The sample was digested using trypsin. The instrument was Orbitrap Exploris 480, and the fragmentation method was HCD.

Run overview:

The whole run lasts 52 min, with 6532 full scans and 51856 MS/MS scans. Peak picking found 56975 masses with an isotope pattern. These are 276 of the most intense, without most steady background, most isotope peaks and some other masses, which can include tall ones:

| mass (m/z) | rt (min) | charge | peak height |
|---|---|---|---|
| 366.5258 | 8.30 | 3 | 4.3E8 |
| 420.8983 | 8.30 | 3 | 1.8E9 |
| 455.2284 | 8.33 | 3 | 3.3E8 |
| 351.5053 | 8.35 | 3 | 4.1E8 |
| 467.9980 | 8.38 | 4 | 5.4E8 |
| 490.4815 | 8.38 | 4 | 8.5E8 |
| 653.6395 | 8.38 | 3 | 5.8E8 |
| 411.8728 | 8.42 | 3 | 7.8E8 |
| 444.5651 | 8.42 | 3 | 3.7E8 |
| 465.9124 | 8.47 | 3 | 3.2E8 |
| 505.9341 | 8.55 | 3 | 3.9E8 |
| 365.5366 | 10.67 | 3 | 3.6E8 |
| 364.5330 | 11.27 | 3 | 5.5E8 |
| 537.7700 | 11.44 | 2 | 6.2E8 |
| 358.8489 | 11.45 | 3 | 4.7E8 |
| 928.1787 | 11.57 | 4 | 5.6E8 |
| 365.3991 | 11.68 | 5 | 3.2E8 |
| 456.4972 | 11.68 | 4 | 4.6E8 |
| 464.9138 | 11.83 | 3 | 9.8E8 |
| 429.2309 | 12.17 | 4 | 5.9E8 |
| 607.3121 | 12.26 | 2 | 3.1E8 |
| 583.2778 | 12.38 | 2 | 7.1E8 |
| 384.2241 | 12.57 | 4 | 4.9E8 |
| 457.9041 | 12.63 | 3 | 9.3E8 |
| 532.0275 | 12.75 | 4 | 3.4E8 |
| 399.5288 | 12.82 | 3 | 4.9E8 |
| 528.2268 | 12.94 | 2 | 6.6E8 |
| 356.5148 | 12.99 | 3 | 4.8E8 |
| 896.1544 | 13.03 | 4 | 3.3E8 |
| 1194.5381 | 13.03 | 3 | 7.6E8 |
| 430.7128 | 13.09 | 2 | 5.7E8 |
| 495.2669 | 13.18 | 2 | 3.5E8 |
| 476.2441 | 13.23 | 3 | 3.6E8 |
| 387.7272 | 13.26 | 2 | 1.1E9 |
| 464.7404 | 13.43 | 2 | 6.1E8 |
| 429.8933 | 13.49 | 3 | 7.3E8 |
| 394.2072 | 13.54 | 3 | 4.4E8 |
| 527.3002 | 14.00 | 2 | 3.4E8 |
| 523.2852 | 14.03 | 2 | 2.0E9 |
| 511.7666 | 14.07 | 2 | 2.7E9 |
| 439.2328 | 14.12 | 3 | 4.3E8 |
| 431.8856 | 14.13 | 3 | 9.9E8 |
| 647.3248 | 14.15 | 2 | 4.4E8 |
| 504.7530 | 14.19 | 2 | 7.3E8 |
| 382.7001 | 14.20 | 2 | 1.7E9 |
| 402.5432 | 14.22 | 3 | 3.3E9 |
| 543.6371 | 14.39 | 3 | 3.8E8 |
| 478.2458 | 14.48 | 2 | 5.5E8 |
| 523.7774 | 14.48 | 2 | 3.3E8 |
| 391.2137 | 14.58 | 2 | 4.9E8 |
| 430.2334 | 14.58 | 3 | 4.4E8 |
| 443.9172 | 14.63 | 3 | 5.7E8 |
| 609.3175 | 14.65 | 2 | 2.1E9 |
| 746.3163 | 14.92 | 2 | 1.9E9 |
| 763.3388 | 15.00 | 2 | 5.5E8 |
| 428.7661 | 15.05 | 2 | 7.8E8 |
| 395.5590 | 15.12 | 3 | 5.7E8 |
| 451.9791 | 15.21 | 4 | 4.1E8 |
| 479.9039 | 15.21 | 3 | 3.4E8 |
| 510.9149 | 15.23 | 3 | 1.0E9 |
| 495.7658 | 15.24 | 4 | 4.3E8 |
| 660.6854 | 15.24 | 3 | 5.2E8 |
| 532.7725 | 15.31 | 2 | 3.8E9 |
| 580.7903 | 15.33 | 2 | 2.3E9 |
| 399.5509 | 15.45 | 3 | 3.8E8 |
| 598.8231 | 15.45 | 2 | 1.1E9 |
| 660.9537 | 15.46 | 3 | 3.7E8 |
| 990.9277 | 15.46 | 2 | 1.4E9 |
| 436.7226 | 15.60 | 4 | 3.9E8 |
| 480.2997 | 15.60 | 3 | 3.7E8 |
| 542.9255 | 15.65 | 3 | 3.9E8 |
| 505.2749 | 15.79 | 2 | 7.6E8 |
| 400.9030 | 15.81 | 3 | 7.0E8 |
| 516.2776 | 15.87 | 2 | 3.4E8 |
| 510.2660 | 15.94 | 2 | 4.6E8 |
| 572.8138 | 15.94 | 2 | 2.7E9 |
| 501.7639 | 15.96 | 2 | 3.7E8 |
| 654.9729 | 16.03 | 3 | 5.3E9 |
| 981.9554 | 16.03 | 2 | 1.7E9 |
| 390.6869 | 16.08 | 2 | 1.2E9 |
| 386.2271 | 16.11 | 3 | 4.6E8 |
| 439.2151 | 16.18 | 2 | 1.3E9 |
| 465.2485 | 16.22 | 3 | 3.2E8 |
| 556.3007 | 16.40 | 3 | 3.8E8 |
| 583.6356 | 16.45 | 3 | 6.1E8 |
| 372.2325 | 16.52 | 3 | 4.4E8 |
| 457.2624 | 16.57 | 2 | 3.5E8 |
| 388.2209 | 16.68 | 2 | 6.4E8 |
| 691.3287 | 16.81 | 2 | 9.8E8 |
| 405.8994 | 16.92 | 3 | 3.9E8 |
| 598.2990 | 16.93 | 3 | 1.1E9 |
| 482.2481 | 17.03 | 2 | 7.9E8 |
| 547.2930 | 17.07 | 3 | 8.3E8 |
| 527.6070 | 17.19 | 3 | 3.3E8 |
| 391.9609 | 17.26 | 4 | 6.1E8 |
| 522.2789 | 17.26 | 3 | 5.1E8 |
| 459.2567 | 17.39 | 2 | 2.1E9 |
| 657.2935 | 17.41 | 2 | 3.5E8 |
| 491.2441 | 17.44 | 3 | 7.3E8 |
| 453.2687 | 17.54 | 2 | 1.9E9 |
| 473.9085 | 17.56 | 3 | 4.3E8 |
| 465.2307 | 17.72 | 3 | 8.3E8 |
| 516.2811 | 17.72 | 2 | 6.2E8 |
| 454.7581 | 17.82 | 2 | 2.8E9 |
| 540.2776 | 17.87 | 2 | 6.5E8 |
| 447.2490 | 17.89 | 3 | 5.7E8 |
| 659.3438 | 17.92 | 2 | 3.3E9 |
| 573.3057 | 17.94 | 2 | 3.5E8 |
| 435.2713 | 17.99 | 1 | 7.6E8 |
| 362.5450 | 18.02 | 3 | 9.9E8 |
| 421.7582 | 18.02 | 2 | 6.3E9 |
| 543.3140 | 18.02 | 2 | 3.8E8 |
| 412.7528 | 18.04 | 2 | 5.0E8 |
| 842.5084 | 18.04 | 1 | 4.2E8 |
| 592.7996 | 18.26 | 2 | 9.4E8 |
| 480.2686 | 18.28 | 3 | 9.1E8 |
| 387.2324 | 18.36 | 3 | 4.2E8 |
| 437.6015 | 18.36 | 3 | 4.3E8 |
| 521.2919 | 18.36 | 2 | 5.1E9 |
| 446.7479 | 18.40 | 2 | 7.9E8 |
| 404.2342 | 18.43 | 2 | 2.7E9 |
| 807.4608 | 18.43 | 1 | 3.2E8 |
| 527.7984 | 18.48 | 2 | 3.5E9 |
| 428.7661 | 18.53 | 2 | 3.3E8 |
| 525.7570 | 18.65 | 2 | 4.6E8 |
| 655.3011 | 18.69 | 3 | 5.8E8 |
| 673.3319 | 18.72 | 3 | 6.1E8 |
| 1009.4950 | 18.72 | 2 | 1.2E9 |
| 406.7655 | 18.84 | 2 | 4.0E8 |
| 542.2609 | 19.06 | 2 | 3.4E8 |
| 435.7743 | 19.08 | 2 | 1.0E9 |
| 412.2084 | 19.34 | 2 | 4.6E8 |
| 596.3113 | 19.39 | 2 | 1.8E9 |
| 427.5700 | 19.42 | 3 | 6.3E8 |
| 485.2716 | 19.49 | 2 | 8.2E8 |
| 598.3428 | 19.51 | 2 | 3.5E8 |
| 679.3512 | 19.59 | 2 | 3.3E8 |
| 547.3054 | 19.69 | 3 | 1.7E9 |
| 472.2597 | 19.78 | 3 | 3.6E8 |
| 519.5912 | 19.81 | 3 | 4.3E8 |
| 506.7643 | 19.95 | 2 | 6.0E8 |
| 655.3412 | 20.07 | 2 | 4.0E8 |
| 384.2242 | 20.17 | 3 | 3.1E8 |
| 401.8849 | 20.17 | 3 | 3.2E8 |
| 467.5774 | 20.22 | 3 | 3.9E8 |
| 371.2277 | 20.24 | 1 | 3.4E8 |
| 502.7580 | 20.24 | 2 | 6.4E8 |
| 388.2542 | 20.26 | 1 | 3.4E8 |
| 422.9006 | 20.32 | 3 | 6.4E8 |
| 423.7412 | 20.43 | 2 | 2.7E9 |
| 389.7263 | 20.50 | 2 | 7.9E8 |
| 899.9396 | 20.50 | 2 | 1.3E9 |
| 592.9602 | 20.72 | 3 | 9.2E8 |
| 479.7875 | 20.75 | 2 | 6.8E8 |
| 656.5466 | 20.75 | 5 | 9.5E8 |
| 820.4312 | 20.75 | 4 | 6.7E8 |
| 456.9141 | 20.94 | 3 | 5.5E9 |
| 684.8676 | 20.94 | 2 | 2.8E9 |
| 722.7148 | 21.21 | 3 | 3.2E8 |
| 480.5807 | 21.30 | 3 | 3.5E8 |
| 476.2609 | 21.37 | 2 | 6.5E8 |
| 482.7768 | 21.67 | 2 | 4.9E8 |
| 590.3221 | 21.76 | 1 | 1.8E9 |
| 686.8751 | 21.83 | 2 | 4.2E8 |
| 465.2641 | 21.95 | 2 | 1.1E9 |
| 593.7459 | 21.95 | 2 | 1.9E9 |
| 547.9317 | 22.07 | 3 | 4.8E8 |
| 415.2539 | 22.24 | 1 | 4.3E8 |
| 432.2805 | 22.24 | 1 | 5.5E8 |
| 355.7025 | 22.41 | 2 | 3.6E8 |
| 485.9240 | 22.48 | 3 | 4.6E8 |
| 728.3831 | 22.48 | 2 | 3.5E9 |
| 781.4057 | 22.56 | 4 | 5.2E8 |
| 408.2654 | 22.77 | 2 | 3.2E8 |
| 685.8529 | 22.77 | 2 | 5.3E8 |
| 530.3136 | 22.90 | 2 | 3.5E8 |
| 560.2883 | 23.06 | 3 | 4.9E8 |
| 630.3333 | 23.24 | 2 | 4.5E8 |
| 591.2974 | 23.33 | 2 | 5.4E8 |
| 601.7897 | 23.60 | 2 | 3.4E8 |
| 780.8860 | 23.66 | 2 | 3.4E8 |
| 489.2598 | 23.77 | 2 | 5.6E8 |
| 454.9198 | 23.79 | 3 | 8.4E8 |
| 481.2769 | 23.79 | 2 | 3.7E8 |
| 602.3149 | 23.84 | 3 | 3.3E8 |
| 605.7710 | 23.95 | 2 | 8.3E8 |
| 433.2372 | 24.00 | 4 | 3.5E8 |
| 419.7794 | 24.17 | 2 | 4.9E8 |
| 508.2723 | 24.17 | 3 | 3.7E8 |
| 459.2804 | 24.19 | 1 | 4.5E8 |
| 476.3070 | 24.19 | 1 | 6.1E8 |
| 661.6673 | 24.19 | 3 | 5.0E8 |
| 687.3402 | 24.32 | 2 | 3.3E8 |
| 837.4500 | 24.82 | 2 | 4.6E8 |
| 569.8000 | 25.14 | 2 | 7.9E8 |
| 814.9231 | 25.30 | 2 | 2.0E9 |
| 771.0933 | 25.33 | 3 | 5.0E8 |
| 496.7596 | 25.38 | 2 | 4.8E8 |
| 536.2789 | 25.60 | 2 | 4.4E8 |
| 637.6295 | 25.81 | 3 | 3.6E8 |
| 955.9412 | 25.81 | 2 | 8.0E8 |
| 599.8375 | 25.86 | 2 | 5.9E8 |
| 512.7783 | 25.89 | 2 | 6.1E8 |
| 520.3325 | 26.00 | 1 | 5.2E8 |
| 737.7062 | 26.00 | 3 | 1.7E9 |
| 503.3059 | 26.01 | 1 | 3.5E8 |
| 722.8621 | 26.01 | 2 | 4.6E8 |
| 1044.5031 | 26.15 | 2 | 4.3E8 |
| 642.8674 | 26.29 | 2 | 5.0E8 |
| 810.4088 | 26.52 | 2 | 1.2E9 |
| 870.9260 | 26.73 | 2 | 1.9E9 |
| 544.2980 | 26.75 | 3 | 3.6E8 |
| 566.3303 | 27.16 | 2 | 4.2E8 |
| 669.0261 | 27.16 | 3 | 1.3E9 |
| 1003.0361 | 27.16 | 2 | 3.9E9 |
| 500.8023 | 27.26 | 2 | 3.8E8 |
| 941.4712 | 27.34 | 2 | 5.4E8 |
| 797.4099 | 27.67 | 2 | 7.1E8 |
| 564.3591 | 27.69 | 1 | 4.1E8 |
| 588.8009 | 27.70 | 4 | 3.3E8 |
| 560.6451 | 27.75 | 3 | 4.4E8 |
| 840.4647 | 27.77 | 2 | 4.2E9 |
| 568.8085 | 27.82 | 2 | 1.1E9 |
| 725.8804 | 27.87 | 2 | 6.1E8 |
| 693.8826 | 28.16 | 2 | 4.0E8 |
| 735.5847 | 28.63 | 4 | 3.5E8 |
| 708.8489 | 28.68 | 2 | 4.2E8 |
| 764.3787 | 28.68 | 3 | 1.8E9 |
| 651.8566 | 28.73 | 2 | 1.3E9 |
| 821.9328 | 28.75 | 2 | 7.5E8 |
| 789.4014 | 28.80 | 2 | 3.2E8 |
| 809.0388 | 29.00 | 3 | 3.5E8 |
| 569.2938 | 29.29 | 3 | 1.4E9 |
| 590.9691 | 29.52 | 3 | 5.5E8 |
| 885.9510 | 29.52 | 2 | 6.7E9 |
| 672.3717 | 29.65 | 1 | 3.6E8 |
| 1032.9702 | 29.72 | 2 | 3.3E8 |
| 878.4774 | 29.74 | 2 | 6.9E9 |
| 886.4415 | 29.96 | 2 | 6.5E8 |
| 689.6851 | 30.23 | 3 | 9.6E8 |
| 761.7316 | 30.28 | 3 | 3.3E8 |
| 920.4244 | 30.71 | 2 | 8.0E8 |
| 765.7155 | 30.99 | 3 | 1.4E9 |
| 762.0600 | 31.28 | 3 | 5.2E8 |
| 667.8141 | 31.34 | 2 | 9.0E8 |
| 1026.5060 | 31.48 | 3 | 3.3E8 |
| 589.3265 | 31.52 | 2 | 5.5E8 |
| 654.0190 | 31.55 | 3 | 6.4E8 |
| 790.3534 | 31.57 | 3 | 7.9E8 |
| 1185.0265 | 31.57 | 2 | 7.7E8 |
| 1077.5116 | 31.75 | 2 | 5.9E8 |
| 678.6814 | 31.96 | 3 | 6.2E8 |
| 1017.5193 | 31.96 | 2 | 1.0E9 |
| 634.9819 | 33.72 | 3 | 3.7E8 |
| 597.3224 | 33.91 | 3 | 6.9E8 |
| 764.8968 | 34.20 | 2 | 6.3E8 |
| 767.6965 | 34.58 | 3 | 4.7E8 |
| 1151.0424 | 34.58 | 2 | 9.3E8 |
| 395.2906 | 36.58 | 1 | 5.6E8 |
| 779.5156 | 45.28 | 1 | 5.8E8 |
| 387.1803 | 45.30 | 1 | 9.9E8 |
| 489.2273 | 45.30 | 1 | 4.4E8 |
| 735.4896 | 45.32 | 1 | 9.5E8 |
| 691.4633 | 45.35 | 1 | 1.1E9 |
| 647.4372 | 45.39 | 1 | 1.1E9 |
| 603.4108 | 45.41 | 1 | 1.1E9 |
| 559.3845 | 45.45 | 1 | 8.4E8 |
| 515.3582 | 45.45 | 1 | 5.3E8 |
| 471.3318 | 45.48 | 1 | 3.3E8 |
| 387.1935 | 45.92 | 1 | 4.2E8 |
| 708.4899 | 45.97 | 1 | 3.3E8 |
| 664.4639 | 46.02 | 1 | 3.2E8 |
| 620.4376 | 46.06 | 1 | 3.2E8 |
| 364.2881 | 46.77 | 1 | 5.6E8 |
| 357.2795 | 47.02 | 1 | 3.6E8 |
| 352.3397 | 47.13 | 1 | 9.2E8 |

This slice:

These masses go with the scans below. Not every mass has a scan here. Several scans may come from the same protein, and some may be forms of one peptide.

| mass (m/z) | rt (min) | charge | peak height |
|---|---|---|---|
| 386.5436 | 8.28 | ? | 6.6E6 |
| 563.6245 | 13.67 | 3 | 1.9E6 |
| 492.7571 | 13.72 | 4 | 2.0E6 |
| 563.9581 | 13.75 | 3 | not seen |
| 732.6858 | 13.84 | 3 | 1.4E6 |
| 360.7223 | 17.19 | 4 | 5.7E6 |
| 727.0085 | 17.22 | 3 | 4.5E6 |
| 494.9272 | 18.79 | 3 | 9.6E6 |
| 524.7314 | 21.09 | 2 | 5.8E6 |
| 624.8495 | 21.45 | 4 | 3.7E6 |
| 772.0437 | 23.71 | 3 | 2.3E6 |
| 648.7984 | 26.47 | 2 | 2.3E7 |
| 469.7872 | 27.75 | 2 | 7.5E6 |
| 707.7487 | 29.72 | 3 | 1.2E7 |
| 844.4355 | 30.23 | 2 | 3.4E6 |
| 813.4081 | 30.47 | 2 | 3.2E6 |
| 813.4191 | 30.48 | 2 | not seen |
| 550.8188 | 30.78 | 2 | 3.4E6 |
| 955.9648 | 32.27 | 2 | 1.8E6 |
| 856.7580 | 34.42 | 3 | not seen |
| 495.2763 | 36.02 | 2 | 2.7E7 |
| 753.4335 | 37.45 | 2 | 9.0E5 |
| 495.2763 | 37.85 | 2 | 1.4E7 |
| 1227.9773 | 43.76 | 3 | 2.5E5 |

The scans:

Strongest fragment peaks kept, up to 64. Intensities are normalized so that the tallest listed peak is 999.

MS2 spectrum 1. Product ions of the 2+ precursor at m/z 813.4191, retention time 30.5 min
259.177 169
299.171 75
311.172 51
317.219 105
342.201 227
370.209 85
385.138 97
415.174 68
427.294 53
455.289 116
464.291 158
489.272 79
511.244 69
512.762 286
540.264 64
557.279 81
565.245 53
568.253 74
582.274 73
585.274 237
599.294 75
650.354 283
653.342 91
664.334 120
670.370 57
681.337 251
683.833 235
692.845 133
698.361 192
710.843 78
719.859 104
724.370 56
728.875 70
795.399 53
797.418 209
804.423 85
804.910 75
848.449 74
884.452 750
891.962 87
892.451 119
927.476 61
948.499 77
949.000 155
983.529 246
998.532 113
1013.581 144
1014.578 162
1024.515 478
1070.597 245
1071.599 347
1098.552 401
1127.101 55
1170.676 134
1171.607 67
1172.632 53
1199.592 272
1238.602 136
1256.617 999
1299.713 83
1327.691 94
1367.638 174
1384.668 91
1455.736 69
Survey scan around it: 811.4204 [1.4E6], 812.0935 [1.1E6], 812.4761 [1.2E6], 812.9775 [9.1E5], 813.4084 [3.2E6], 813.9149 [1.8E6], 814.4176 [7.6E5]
Peak identities:
317.219	y3 +GLK
464.291	y4 +F
650.354	y6 +GE
797.418	y7 +F
884.452	y8 +S
983.529	y9 +V
1098.552	y10 +D
1199.592	y11 +T
1256.617	y12 +G
1384.668	y13 +Q
692.845	y13²⁺
1455.736	y14 +A
370.209	b4
1238.602	y12-H2O
1367.638	y13-NH3
683.833	y13-H2O²⁺
719.859	y14-NH3²⁺
511.244	b6-NH3
724.370	b8-H2O
804.423	p-H2O²⁺
804.910	p-NH3²⁺
Top hit: GLAQGTDVSFGEFGLK
ID confidence: 0.90

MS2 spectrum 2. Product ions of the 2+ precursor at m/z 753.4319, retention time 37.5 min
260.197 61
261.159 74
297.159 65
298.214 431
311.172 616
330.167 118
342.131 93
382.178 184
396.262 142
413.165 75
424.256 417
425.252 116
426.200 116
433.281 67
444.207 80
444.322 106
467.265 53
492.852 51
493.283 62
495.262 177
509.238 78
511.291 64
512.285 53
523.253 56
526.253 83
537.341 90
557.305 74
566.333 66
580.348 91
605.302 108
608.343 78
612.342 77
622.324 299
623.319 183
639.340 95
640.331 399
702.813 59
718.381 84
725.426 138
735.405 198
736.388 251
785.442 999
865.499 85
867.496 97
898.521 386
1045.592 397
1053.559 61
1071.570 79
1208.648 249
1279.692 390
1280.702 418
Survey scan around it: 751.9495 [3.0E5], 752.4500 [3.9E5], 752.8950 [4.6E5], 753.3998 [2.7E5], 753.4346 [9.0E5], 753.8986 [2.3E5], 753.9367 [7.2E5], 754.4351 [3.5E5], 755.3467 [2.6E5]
Peak identities:
260.197	y2 +LK
444.322	y4 +AI
785.442	y7 +PED
898.521	y8 +L
1045.592	y9 +F
1208.648	y10 +Y
1279.692	y11 +A
298.214	b3 +ILA
608.343	b5 +YF
580.348	a5
342.131	internal PED
382.178	internal AYF
413.165	internal PEDA
495.262	internal LAYF
526.253	internal PEDAI
1280.702	y11 M+1
Top hit: ILAYFLPEDAILK
ID confidence: 0.99

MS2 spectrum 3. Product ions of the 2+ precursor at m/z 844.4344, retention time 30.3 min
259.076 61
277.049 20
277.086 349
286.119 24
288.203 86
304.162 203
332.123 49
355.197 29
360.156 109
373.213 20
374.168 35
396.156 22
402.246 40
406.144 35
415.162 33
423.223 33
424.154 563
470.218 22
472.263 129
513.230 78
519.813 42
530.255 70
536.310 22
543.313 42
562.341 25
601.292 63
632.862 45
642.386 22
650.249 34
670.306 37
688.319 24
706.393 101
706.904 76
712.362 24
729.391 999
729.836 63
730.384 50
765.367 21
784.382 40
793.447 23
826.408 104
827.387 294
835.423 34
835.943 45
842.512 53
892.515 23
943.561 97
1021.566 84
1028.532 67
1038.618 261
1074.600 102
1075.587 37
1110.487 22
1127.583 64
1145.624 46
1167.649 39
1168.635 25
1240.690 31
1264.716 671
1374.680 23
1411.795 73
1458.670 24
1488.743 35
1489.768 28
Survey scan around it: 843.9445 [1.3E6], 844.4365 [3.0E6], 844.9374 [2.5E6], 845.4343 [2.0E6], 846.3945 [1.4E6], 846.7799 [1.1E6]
Peak identities:
373.213	y3 +EPK
543.313	y5 +AV
642.386	y6 +V
1038.618	y10
519.813	y10²⁺
1264.716	y12 +PE
632.862	y12²⁺
1411.795	y13 +F
706.393	y13²⁺
277.086	b2 +M[+15.9949]E
424.154	b3 +F
650.249	b5 +PE
355.197	y3-H2O
259.076	b2-H2O
360.156	b3-CH4SO
406.144	b3-H2O
396.156	a3
835.423	p-H2O²⁺
374.168	internal EFP
423.223	internal PEPV
536.310	internal PEPVI
Top hit: M[+15.9949]EFPEPVISVAVEPK
ID confidence: 0.99
Probable co-eluting peptide: VVNDNAMVTELVLNR/2 at m/z 843.95, with y3 402.246, y8 943.561, y9 1074.600, y13 1488.743

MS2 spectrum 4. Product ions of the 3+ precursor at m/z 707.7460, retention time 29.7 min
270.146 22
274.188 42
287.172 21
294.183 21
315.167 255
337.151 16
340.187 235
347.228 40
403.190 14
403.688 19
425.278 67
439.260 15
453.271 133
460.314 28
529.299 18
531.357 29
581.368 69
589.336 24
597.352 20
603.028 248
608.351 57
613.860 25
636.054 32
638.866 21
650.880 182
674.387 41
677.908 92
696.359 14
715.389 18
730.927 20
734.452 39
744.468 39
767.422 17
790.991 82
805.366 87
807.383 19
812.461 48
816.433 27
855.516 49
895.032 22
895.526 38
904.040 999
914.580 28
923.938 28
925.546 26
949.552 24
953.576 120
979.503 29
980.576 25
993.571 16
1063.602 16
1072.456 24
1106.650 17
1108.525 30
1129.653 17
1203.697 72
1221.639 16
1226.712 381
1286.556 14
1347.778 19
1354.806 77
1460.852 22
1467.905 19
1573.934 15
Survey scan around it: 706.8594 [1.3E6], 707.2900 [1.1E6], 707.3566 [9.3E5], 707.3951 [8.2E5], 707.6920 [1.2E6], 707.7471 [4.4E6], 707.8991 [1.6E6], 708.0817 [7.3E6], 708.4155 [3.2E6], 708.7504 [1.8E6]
Peak identities:
347.228	y3 +LSK
460.314	y4 +L
531.357	y5 +A
744.468	y7 +NV
914.580	y9 +GI
1129.653	y11 +SQ
1226.712	y12 +P
613.860	y12²⁺
1354.806	y13 +K
677.908	y13²⁺
1467.905	y14 +I
734.452	y14²⁺
790.991	y15²⁺ +L
855.516	y16²⁺ +E
904.040	y17²⁺ +P
603.028	y17³⁺
953.576	y18²⁺ +V
636.054	y18³⁺
315.167	b3 +SQV
767.422	b7
895.526	b8 +K
895.032	y17-H2O²⁺
439.260	b8-H2O²⁺
287.172	a3
340.187	internal PEL
453.271	internal PELI
581.368	internal PELIK
Top hit: SQVPELIKPSQGINVALLSK
ID confidence: 0.99

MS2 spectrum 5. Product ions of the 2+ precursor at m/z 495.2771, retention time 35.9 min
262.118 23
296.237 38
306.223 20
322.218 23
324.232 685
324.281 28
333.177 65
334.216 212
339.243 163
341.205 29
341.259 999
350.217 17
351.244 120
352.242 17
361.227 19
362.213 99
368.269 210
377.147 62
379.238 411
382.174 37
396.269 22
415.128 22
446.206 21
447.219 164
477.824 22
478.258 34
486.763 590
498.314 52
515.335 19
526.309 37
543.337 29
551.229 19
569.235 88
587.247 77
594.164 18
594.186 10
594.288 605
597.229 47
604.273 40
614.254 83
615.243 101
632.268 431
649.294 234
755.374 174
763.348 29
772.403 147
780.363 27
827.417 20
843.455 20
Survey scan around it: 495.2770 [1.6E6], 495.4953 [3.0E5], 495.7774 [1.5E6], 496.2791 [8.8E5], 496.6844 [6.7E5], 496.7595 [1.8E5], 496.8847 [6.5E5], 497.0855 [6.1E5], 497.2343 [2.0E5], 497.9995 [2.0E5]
Peak identities: no ion series assigned
Top hit: unidentified

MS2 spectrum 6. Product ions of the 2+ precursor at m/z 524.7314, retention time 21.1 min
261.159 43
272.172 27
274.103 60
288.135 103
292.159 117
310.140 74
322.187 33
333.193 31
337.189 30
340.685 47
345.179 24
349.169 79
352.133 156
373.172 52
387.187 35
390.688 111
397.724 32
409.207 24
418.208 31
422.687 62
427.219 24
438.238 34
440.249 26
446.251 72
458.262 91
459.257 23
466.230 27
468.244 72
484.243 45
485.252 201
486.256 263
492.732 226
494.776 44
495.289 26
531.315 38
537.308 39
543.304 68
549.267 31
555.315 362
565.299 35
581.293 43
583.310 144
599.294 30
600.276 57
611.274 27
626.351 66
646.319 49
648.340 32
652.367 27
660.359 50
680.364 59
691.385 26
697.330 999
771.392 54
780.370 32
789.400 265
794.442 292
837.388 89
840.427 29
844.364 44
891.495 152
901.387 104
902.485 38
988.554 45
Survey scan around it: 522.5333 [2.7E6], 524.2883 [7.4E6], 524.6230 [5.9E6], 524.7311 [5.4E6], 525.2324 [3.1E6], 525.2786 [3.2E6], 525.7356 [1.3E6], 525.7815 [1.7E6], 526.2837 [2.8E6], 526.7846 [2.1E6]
Peak identities:
322.187	y2 +FR
485.252	y3 +Y
600.276	y4 +D
697.330	y5 +P
349.169	y5²⁺
844.364	y6 +M[+15.9949]
422.687	y6²⁺
901.387	y7 +G
352.133	b3 +FGM[+15.9949]
780.370	y6-CH4SO
390.688	y6-CH4SO²⁺
837.388	y7-CH4SO
288.135	b3-CH4SO
492.732	p-CH4SO²⁺
Top hit: FGM[+15.9949]PDYFR
ID confidence: 0.99

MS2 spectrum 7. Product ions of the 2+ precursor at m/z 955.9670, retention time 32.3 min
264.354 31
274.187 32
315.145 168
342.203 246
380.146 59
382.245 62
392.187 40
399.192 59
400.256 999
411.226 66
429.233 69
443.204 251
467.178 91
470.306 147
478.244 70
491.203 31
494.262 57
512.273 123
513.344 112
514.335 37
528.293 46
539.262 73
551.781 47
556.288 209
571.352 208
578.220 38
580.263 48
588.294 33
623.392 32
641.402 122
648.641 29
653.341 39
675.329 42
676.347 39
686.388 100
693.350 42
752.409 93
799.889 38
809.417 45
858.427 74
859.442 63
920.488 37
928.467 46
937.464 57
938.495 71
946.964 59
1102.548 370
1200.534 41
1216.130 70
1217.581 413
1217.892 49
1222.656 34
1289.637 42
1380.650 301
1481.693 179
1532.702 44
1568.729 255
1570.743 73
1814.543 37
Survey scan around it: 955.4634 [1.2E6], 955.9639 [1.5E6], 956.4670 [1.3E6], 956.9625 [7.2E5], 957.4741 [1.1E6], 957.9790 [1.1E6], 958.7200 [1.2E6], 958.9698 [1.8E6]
Peak identities:
274.187	y2 +VR
470.306	y4 +PV
571.352	y5 +T
686.388	y6 +D
858.427	y8 +GD
478.244	y9²⁺ +P
1102.548	y10 +F
551.781	y10²⁺
1217.581	y11 +D
1380.650	y12 +Y
1481.693	y13 +T
1568.729	y14 +S
342.203	b3 +DLL
429.233	b4 +S
693.350	b6 +TY
937.464	y9-H2O
1200.534	y11-NH3
411.226	b4-H2O
512.273	b5-H2O
675.329	b6-H2O
946.964	p-NH3²⁺
380.146	internal TYD
467.178	internal STYD
Top hit: DLLSTYDFPGDDTPVVR selected as M+1
ID confidence: 0.99

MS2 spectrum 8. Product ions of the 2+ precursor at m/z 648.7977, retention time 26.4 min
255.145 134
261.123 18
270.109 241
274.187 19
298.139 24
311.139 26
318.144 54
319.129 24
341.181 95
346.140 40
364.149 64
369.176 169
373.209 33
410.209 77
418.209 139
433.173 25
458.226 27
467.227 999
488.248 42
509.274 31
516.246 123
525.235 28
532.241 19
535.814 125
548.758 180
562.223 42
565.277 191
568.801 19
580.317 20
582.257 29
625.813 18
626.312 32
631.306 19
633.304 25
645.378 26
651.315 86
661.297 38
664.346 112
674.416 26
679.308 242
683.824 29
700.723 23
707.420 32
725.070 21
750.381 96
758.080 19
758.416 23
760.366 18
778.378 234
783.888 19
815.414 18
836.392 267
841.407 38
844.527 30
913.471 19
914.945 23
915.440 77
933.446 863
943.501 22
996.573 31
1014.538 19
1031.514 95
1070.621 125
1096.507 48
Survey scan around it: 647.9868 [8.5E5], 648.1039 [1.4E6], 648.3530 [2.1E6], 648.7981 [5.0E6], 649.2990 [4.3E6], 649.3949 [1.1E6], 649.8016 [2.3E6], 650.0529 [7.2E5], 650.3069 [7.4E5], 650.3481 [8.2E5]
Peak identities:
418.209	y3 +DQR
565.277	y4 +F
346.140	b3 +M[+15.9949]TP
433.173	b4 +S
661.297	b6 +DL
933.446	y8-H2O
467.227	y8-H2O²⁺
516.246	y9-NH3²⁺
318.144	a3
Top hit: M[+15.9949]TPSDLAFDQR
ID confidence: 0.95

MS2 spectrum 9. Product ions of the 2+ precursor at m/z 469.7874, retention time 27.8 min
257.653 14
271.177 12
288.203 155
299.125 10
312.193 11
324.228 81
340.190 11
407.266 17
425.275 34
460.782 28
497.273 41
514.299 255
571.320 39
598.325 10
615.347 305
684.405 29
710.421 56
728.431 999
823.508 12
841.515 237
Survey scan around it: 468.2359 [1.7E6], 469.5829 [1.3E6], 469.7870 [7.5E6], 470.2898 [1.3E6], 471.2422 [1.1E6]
Peak identities:
728.431	y8
710.421	y8-H2O
460.782	p-H2O²⁺
324.228	internal PLL
Top hit: LPGGGPLLSK
ID confidence: 0.40

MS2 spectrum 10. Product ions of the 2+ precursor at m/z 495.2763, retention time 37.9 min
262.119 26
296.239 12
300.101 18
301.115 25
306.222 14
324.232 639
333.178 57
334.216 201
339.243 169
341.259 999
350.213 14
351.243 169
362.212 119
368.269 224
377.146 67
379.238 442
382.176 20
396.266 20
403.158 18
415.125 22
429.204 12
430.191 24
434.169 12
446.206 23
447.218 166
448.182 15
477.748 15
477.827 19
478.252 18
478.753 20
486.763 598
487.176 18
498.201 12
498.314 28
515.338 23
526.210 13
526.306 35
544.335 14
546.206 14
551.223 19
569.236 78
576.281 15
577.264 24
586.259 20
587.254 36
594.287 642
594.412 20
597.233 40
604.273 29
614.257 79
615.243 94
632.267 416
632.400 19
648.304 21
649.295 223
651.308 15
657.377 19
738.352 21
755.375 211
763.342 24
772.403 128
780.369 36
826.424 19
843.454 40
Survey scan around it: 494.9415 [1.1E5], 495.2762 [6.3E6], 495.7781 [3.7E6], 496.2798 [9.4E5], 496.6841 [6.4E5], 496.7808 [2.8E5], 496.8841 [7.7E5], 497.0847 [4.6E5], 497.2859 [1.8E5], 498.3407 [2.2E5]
Peak identities: no ion series assigned
Top hit: no reliable match

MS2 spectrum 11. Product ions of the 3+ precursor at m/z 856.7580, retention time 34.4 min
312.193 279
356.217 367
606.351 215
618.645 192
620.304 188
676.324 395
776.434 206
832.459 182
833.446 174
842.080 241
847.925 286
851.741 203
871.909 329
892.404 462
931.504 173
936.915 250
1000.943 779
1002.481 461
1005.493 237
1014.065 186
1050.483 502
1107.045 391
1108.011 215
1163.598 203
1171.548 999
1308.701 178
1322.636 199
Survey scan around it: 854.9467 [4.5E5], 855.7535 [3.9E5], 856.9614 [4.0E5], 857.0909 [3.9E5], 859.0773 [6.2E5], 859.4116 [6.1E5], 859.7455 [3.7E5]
Peak identities:
676.324	y6
892.404	y8 +SE
1005.493	y9 +I
871.909	y16²⁺
1000.943	y18²⁺ +EE
1050.483	y19²⁺ +V
1107.045	y20²⁺ +L
1171.548	y21²⁺ +E
356.217	b3 +LIE
Top hit: LIELVEESGISELEISEGEESVR + a sodium ion in place of a proton (+21.982 Da) (site open)
ID confidence: 0.40

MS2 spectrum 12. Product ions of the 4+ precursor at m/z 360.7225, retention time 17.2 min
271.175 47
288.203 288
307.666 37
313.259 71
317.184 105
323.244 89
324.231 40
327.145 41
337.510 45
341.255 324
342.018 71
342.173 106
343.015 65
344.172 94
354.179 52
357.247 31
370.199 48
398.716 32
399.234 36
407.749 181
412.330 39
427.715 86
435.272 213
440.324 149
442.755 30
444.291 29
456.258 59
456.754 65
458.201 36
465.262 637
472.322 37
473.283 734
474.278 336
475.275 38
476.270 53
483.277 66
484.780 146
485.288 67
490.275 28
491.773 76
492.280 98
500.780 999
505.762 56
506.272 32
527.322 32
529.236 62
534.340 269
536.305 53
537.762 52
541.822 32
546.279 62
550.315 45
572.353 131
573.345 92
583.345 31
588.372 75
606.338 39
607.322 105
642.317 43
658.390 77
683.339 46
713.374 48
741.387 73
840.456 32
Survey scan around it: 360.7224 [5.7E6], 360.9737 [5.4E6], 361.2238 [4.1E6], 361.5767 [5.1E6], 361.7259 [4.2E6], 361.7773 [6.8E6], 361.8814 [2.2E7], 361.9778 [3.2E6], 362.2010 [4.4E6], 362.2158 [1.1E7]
Peak identities: no ion series assigned
Top hit: not identified

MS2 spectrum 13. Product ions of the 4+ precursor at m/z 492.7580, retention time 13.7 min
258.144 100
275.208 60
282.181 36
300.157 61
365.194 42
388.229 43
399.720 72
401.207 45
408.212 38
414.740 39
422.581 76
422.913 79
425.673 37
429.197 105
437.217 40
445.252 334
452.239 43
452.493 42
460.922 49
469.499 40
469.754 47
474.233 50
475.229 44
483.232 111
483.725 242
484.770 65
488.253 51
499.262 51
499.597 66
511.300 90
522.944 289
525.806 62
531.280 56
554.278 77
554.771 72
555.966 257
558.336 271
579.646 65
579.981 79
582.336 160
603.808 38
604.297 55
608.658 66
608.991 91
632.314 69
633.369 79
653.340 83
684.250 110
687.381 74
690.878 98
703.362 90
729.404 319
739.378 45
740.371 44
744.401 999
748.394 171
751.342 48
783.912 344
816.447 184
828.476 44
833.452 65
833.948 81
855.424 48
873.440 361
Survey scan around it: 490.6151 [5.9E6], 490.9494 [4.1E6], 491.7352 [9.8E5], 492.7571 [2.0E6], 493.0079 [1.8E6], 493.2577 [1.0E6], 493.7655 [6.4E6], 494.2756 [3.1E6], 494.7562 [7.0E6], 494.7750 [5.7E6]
Peak identities:
525.806	y8²⁺
633.369	y10²⁺ +SK
422.581	y10³⁺
690.878	y11²⁺ +D
460.922	y11³⁺
748.394	y12²⁺ +D
499.262	y12³⁺
783.912	y13²⁺ +A
522.944	y13³⁺
833.452	y14²⁺ +V
555.966	y14³⁺
579.646	y15³⁺ +A
608.658	y16³⁺ +S
488.253	p-H2O⁴⁺
258.144	internal SAV
422.913	y10³⁺ M+1
499.597	y12³⁺ M+1
579.981	y15³⁺ M+1
608.991	y16³⁺ M+1
833.948	y14²⁺ M+1
Top hit: GSSAVADDSKLRPVIHC[+57.0215]R
ID confidence: 0.90

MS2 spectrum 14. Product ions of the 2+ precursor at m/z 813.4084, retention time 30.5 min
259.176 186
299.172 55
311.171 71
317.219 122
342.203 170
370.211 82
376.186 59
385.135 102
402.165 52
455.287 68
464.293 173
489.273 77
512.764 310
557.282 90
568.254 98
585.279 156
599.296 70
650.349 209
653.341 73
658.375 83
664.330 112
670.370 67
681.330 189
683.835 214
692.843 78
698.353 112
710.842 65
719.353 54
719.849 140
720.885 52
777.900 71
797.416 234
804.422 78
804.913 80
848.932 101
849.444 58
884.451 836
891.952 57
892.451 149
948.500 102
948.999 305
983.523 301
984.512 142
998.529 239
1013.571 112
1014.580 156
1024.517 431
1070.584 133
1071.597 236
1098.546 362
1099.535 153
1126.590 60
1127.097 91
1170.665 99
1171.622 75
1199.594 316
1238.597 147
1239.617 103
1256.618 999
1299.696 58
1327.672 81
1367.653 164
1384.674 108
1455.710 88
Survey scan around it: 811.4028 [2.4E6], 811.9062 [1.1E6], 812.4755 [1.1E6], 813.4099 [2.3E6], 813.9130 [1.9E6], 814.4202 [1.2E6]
Same precursor as scan 1 and at about the same time. Recurring here: scan 1's y8, y9, y10, y11, y12, y13, y13²⁺ and y14.
Peak identities:
317.219	y3 +GLK
464.293	y4 +F
650.349	y6 +GE
797.416	y7 +F
884.451	y8 +S
983.523	y9 +V
1098.546	y10 +D
1199.594	y11 +T
1256.618	y12 +G
1384.674	y13 +Q
692.843	y13²⁺
1455.710	y14 +A
370.211	b4
1238.597	y12-H2O
1367.653	y13-NH3
683.835	y13-H2O²⁺
719.353	y14-H2O²⁺
719.849	y14-NH3²⁺
402.165	internal QGTD
Top hit: GLAQGTDVSFGEFGLK
ID confidence: 0.99

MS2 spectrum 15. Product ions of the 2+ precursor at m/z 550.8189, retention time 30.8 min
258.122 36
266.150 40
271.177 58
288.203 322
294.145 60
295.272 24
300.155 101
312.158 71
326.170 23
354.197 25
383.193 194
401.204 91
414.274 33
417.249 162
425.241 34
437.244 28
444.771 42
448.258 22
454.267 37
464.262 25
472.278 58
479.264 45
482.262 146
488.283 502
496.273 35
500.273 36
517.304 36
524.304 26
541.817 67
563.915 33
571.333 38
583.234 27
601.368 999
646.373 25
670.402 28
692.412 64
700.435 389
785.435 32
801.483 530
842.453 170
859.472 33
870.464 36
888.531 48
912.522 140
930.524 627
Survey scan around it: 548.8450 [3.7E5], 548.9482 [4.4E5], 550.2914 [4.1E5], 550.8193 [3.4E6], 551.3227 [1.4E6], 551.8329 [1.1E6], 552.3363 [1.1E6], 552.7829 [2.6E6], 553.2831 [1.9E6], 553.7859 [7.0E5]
Peak identities:
288.203	y2 +IR
417.249	y3 +E
488.283	y4 +A
601.368	y5 +L
700.435	y6 +V
801.483	y7 +T
930.524	y8 +E
300.155	b3 +GIE
401.204	b4 +T
500.273	b5 +V
271.177	y2-NH3
912.522	y8-H2O
383.193	b4-H2O
482.262	b5-H2O
472.278	a5
541.817	p-H2O²⁺
Top hit: GIETVLAEIR
ID confidence: 0.99

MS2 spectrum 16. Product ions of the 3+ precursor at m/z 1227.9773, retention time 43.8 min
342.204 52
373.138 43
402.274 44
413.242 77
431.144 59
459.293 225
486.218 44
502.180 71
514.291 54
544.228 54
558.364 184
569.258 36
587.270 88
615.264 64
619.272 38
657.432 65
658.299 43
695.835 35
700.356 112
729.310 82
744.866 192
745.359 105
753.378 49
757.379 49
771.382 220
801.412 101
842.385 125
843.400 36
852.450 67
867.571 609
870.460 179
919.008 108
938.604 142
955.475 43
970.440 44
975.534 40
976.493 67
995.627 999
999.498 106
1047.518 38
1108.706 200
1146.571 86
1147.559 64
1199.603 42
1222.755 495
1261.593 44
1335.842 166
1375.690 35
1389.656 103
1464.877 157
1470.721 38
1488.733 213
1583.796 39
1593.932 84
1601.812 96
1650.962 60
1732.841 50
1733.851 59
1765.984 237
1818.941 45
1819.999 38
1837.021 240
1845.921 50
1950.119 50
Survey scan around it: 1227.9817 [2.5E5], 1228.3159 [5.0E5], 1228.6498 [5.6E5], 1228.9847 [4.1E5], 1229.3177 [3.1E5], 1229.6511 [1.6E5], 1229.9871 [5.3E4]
Peak identities:
402.274	y4
459.293	y5 +G
558.364	y6 +V
657.432	y7 +V
867.571	y9 +PL
938.604	y10 +A
995.627	y11 +G
1108.706	y12 +I
1222.755	y13 +N
1335.842	y14 +I
1464.877	y15 +E
1593.932	y16 +E
1650.962	y17 +G
1765.984	y18 +N[+0.9840]
1837.021	y19 +A
919.008	y19²⁺
1950.119	y20 +I
975.534	y20²⁺
342.204	b3 +LDI
413.242	b4 +A
514.291	b5 +T
700.356	b7 +GE
771.382	b8 +A
870.460	b9 +V
999.498	b10 +E
1146.571	b11 +F
1261.593	b12 +D
1389.656	b13 +Q
1488.733	b14 +V
1601.812	b15 +L
1732.841	b16 +M
1845.921	b17 +I
1819.999	y19-NH3
753.378	b8-H2O
852.450	b9-H2O
1470.721	b14-H2O
1583.796	b15-H2O
373.138	internal AN[+0.9840]GE
431.144	internal N[+0.9840]GEE
486.218	internal EEIN
1733.851	b16 M+1
Top hit: LDIATGEAVEFDQVLMIAN[+0.9840]GEEINIGAPLVVGGVVK
ID confidence: 0.90

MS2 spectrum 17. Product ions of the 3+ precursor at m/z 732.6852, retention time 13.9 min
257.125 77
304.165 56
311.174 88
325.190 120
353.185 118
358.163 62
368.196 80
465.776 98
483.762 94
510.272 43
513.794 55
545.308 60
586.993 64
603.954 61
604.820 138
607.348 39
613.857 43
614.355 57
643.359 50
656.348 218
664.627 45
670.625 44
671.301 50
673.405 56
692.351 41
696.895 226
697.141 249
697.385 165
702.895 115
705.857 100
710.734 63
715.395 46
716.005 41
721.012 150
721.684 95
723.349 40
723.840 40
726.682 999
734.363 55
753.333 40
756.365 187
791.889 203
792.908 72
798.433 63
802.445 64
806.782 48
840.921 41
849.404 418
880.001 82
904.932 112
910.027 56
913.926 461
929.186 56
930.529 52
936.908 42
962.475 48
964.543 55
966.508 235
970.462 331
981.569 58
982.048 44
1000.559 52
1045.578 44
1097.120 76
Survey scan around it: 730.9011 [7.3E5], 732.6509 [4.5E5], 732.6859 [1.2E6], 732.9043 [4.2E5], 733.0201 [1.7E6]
Peak identities:
304.165	y2 +ER
545.308	y4 +LQ
673.405	y5 +K
802.445	y6 +E
930.529	y7 +K
465.776	y7²⁺
1045.578	y8 +D
604.820	y9²⁺ +Y
705.857	y11²⁺ +SD
756.365	y12²⁺ +T
791.889	y13²⁺ +A
849.404	y14²⁺ +D
913.926	y15²⁺ +E
970.462	y16²⁺ +I
257.125	b2 +QQ
904.932	y15-H2O²⁺
353.185	b3-NH3
753.333	b13-H2O²⁺
726.682	p-H2O³⁺
358.163	internal IED
Top hit: QQIEDATSDYDKEKLQER
ID confidence: 0.99

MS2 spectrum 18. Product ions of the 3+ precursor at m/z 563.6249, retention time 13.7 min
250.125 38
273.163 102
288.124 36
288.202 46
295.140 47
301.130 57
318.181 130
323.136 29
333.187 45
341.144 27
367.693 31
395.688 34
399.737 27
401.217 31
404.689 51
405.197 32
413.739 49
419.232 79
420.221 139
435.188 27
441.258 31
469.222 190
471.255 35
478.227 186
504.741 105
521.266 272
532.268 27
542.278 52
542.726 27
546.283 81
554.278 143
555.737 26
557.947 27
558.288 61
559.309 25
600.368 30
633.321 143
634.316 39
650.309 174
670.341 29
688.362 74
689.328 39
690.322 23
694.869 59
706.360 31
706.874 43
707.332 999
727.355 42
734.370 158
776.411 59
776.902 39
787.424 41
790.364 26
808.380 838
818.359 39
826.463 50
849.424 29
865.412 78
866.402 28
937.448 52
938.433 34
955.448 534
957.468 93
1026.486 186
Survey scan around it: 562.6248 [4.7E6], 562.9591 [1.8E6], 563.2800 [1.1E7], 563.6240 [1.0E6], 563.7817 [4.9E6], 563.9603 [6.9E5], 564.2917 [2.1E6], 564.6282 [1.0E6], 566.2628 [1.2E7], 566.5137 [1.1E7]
Peak identities:
849.424	y8
694.869	y14²⁺
776.411	y15²⁺ +Y
301.130	b2 +HY
542.278	b5 +GAL
670.341	b6 +Q
727.355	b7 +G
955.448	b9 +LD
478.227	b9²⁺
650.309	b12²⁺ +KSE
295.140	y6-NH3²⁺
937.448	b9-H2O
938.433	b9-NH3
469.222	b9-H2O²⁺
557.947	p-NH3³⁺
Top hit: HYGALQGLDKSETAAK
ID confidence: 0.99
Probable co-eluting peptide: VAFTGETSTGR/2 at m/z 563.28, with b3 318.181, y3 333.187, b4 419.232, y4 420.221, y5 521.266, y7 707.332, y8 808.380, y10 1026.486

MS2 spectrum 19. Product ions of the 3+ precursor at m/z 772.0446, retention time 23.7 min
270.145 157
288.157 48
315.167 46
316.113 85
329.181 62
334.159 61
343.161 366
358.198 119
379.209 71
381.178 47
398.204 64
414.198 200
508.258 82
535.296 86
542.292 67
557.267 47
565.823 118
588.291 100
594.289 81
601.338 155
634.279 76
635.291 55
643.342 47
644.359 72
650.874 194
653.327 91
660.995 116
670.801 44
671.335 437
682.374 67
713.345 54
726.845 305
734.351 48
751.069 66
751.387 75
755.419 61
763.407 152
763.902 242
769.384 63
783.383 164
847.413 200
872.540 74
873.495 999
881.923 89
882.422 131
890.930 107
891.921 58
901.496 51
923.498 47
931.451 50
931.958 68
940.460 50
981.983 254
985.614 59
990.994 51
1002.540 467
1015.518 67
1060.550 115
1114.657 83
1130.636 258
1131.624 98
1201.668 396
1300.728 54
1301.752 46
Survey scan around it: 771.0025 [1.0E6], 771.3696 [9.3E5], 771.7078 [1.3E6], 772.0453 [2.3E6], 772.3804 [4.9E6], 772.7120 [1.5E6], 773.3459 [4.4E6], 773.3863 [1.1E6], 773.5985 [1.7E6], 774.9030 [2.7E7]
Peak identities:
334.159	y3 +VSE
726.845	b13²⁺
783.383	b14²⁺ +I
847.413	b15²⁺ +Q
890.930	b16²⁺ +S
940.460	b17²⁺ +V
990.994	b18²⁺ +T
763.407	y14-H2O²⁺
763.902	y14-NH3²⁺
881.923	b16-H2O²⁺
882.422	b16-NH3²⁺
931.451	b17-H2O²⁺
931.958	b17-NH3²⁺
981.983	b18-H2O²⁺
270.145	internal SVT-H2O
288.157	internal SVT
315.167	internal QSV
329.181	internal IQS
343.161	internal QDV
682.374	internal PKEDVI
Top hit: SGM[+15.9949]HQDVPKEDVIIQSVTVSE
ID confidence: 0.90

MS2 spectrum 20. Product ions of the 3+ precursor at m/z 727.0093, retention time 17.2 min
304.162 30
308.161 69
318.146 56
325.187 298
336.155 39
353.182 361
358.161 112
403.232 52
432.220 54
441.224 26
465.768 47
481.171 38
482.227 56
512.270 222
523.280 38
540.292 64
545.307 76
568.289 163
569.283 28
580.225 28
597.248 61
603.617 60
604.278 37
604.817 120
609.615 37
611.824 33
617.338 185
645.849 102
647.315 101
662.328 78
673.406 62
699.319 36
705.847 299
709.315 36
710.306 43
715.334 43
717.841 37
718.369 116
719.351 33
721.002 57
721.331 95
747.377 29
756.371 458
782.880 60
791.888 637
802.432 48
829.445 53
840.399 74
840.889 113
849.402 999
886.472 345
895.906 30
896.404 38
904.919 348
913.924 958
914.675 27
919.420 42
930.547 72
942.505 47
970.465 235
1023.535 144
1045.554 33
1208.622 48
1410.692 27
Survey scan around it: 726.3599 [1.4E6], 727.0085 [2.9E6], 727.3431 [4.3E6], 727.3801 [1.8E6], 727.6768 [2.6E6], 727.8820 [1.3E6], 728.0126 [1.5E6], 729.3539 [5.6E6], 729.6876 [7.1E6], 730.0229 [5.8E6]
Compared with scan 17, this peptide measures about 17.03 Da lighter. Recurring here: scan 17's y7²⁺, y9²⁺, y11²⁺, y12²⁺, y13²⁺, y14²⁺, y15²⁺ and y16²⁺.
Peak identities:
304.162	y2 +ER
432.220	y3 +Q
545.307	y4 +L
673.406	y5 +K
802.432	y6 +E
930.547	y7 +K
465.768	y7²⁺
1045.554	y8 +D
523.280	y8²⁺
1208.622	y9 +Y
604.817	y9²⁺
662.328	y10²⁺ +D
1410.692	y11 +S
705.847	y11²⁺
756.371	y12²⁺ +T
791.888	y13²⁺ +A
849.402	y14²⁺ +D
913.924	y15²⁺ +E
609.615	y15³⁺
970.465	y16²⁺ +I
647.315	y16³⁺
353.182	b3 +[-17.0265]-QQI
482.227	b4 +E
597.248	b5 +D
747.377	y12-H2O²⁺
782.880	y13-H2O²⁺
840.399	y14-H2O²⁺
840.889	y14-NH3²⁺
904.919	y15-H2O²⁺
336.155	b3-NH3
580.225	b5-NH3
325.187	a3
721.002	p-H2O³⁺
721.331	p-NH3³⁺
358.161	internal IED
Top hit: [-17.0265]-QQIEDATSDYDKEKLQER
ID confidence: 0.99

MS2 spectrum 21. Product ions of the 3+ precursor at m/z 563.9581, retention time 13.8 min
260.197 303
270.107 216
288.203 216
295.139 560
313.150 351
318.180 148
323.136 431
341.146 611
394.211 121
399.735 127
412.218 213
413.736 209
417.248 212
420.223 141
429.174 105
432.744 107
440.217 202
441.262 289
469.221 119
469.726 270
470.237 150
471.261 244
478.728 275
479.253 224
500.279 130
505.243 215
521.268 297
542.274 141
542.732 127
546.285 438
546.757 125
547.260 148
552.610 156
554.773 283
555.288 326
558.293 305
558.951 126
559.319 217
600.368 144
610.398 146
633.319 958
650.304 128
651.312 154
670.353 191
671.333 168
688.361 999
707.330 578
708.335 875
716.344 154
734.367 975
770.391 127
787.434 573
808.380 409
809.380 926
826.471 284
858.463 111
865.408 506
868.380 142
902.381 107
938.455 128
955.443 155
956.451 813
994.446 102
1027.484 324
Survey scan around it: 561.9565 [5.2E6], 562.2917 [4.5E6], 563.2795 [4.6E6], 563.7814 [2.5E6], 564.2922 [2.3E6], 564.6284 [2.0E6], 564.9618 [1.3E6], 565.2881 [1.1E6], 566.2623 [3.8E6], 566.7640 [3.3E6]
Peak identities:
542.274	b5
295.139	y6-NH3²⁺
938.455	b9-NH3
469.221	b9-H2O²⁺
469.726	b9-NH3²⁺
Top hit: HYGALQGLDKSETAAK selected as M+1
ID confidence: 0.40

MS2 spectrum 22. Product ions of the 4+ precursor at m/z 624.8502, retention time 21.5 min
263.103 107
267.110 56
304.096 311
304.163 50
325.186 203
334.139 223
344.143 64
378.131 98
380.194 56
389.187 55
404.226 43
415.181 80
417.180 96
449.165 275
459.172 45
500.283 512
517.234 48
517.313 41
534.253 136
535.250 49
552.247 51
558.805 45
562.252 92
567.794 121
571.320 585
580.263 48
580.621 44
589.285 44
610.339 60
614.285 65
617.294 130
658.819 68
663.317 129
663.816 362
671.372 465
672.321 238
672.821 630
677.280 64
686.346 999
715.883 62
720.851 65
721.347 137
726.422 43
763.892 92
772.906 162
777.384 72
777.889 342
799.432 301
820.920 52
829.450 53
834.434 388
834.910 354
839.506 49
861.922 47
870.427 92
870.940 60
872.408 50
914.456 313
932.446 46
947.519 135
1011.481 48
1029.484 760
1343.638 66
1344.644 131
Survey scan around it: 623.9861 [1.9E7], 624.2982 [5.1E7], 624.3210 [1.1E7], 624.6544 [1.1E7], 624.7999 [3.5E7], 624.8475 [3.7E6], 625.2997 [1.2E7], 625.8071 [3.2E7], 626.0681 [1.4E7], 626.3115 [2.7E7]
Peak identities:
558.805	y10²⁺
715.883	y13²⁺ +SNI
772.906	y14²⁺ +N
829.450	y15²⁺ +L
726.422	b6
839.506	b7 +I
763.892	y14-H2O²⁺
Top hit: IVKQEQILNSNIAGRDQLIDTK
ID confidence: 0.60
Probable co-eluting peptide: AFDDLDAPVER/2 at m/z 624.30, with y2 304.163, b3 334.139, b4 449.165, y4 500.283, b5 562.252, y5 571.320, b6 677.280, y6 686.346, y7 799.432, y8 914.456, y9 1029.484

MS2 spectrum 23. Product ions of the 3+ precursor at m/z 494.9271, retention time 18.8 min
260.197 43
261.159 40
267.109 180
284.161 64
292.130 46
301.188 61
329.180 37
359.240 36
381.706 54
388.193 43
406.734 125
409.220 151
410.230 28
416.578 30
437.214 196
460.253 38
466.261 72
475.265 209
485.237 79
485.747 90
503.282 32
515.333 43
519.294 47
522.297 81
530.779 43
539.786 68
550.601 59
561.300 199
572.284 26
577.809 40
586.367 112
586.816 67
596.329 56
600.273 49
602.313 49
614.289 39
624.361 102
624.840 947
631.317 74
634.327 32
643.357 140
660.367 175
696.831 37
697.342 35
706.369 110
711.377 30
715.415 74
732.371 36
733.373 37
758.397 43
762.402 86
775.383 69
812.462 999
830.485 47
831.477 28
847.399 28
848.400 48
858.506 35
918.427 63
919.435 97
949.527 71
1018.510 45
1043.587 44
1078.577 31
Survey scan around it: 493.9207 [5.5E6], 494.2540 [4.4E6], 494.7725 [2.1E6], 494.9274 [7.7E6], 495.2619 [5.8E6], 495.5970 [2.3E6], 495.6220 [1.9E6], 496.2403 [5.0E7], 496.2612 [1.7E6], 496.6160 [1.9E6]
Peak identities: no ion series assigned
Top hit: no confident match

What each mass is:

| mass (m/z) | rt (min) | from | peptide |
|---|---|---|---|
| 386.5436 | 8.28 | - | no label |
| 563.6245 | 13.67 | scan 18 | HYGALQGLDKSETAAK |
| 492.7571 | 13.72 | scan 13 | GSSAVADDSKLRPVIHC[+57.0215]R |
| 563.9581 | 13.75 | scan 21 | HYGALQGLDKSETAAK selected as M+1 (only a guess) |
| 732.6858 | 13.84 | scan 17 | QQIEDATSDYDKEKLQER |
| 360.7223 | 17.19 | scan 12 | no label |
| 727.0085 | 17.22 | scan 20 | [-17.0265]-QQIEDATSDYDKEKLQER |
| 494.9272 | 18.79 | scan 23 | no label |
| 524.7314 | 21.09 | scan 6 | FGM[+15.9949]PDYFR |
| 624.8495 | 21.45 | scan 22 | IVKQEQILNSNIAGRDQLIDTK (uncertain) |
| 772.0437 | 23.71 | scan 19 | SGM[+15.9949]HQDVPKEDVIIQSVTVSE |
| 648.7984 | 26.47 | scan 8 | M[+15.9949]TPSDLAFDQR |
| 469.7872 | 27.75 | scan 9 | LPGGGPLLSK (only a guess) |
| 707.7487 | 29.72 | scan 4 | SQVPELIKPSQGINVALLSK |
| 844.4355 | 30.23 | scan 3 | M[+15.9949]EFPEPVISVAVEPK |
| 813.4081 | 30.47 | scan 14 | GLAQGTDVSFGEFGLK |
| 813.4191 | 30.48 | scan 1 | GLAQGTDVSFGEFGLK |
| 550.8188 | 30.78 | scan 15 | GIETVLAEIR |
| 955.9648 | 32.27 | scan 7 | DLLSTYDFPGDDTPVVR selected as M+1 |
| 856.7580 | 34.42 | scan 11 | LIELVEESGISELEISEGEESVR with a sodium ion in place of a proton (+21.982 Da); the site is not settled (only a guess) |
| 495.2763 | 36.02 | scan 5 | no label |
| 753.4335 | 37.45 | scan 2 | ILAYFLPEDAILK |
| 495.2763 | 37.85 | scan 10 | no label |
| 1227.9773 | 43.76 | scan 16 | LDIATGEAVEFDQVLMIAN[+0.9840]GEEINIGAPLVVGGVVK |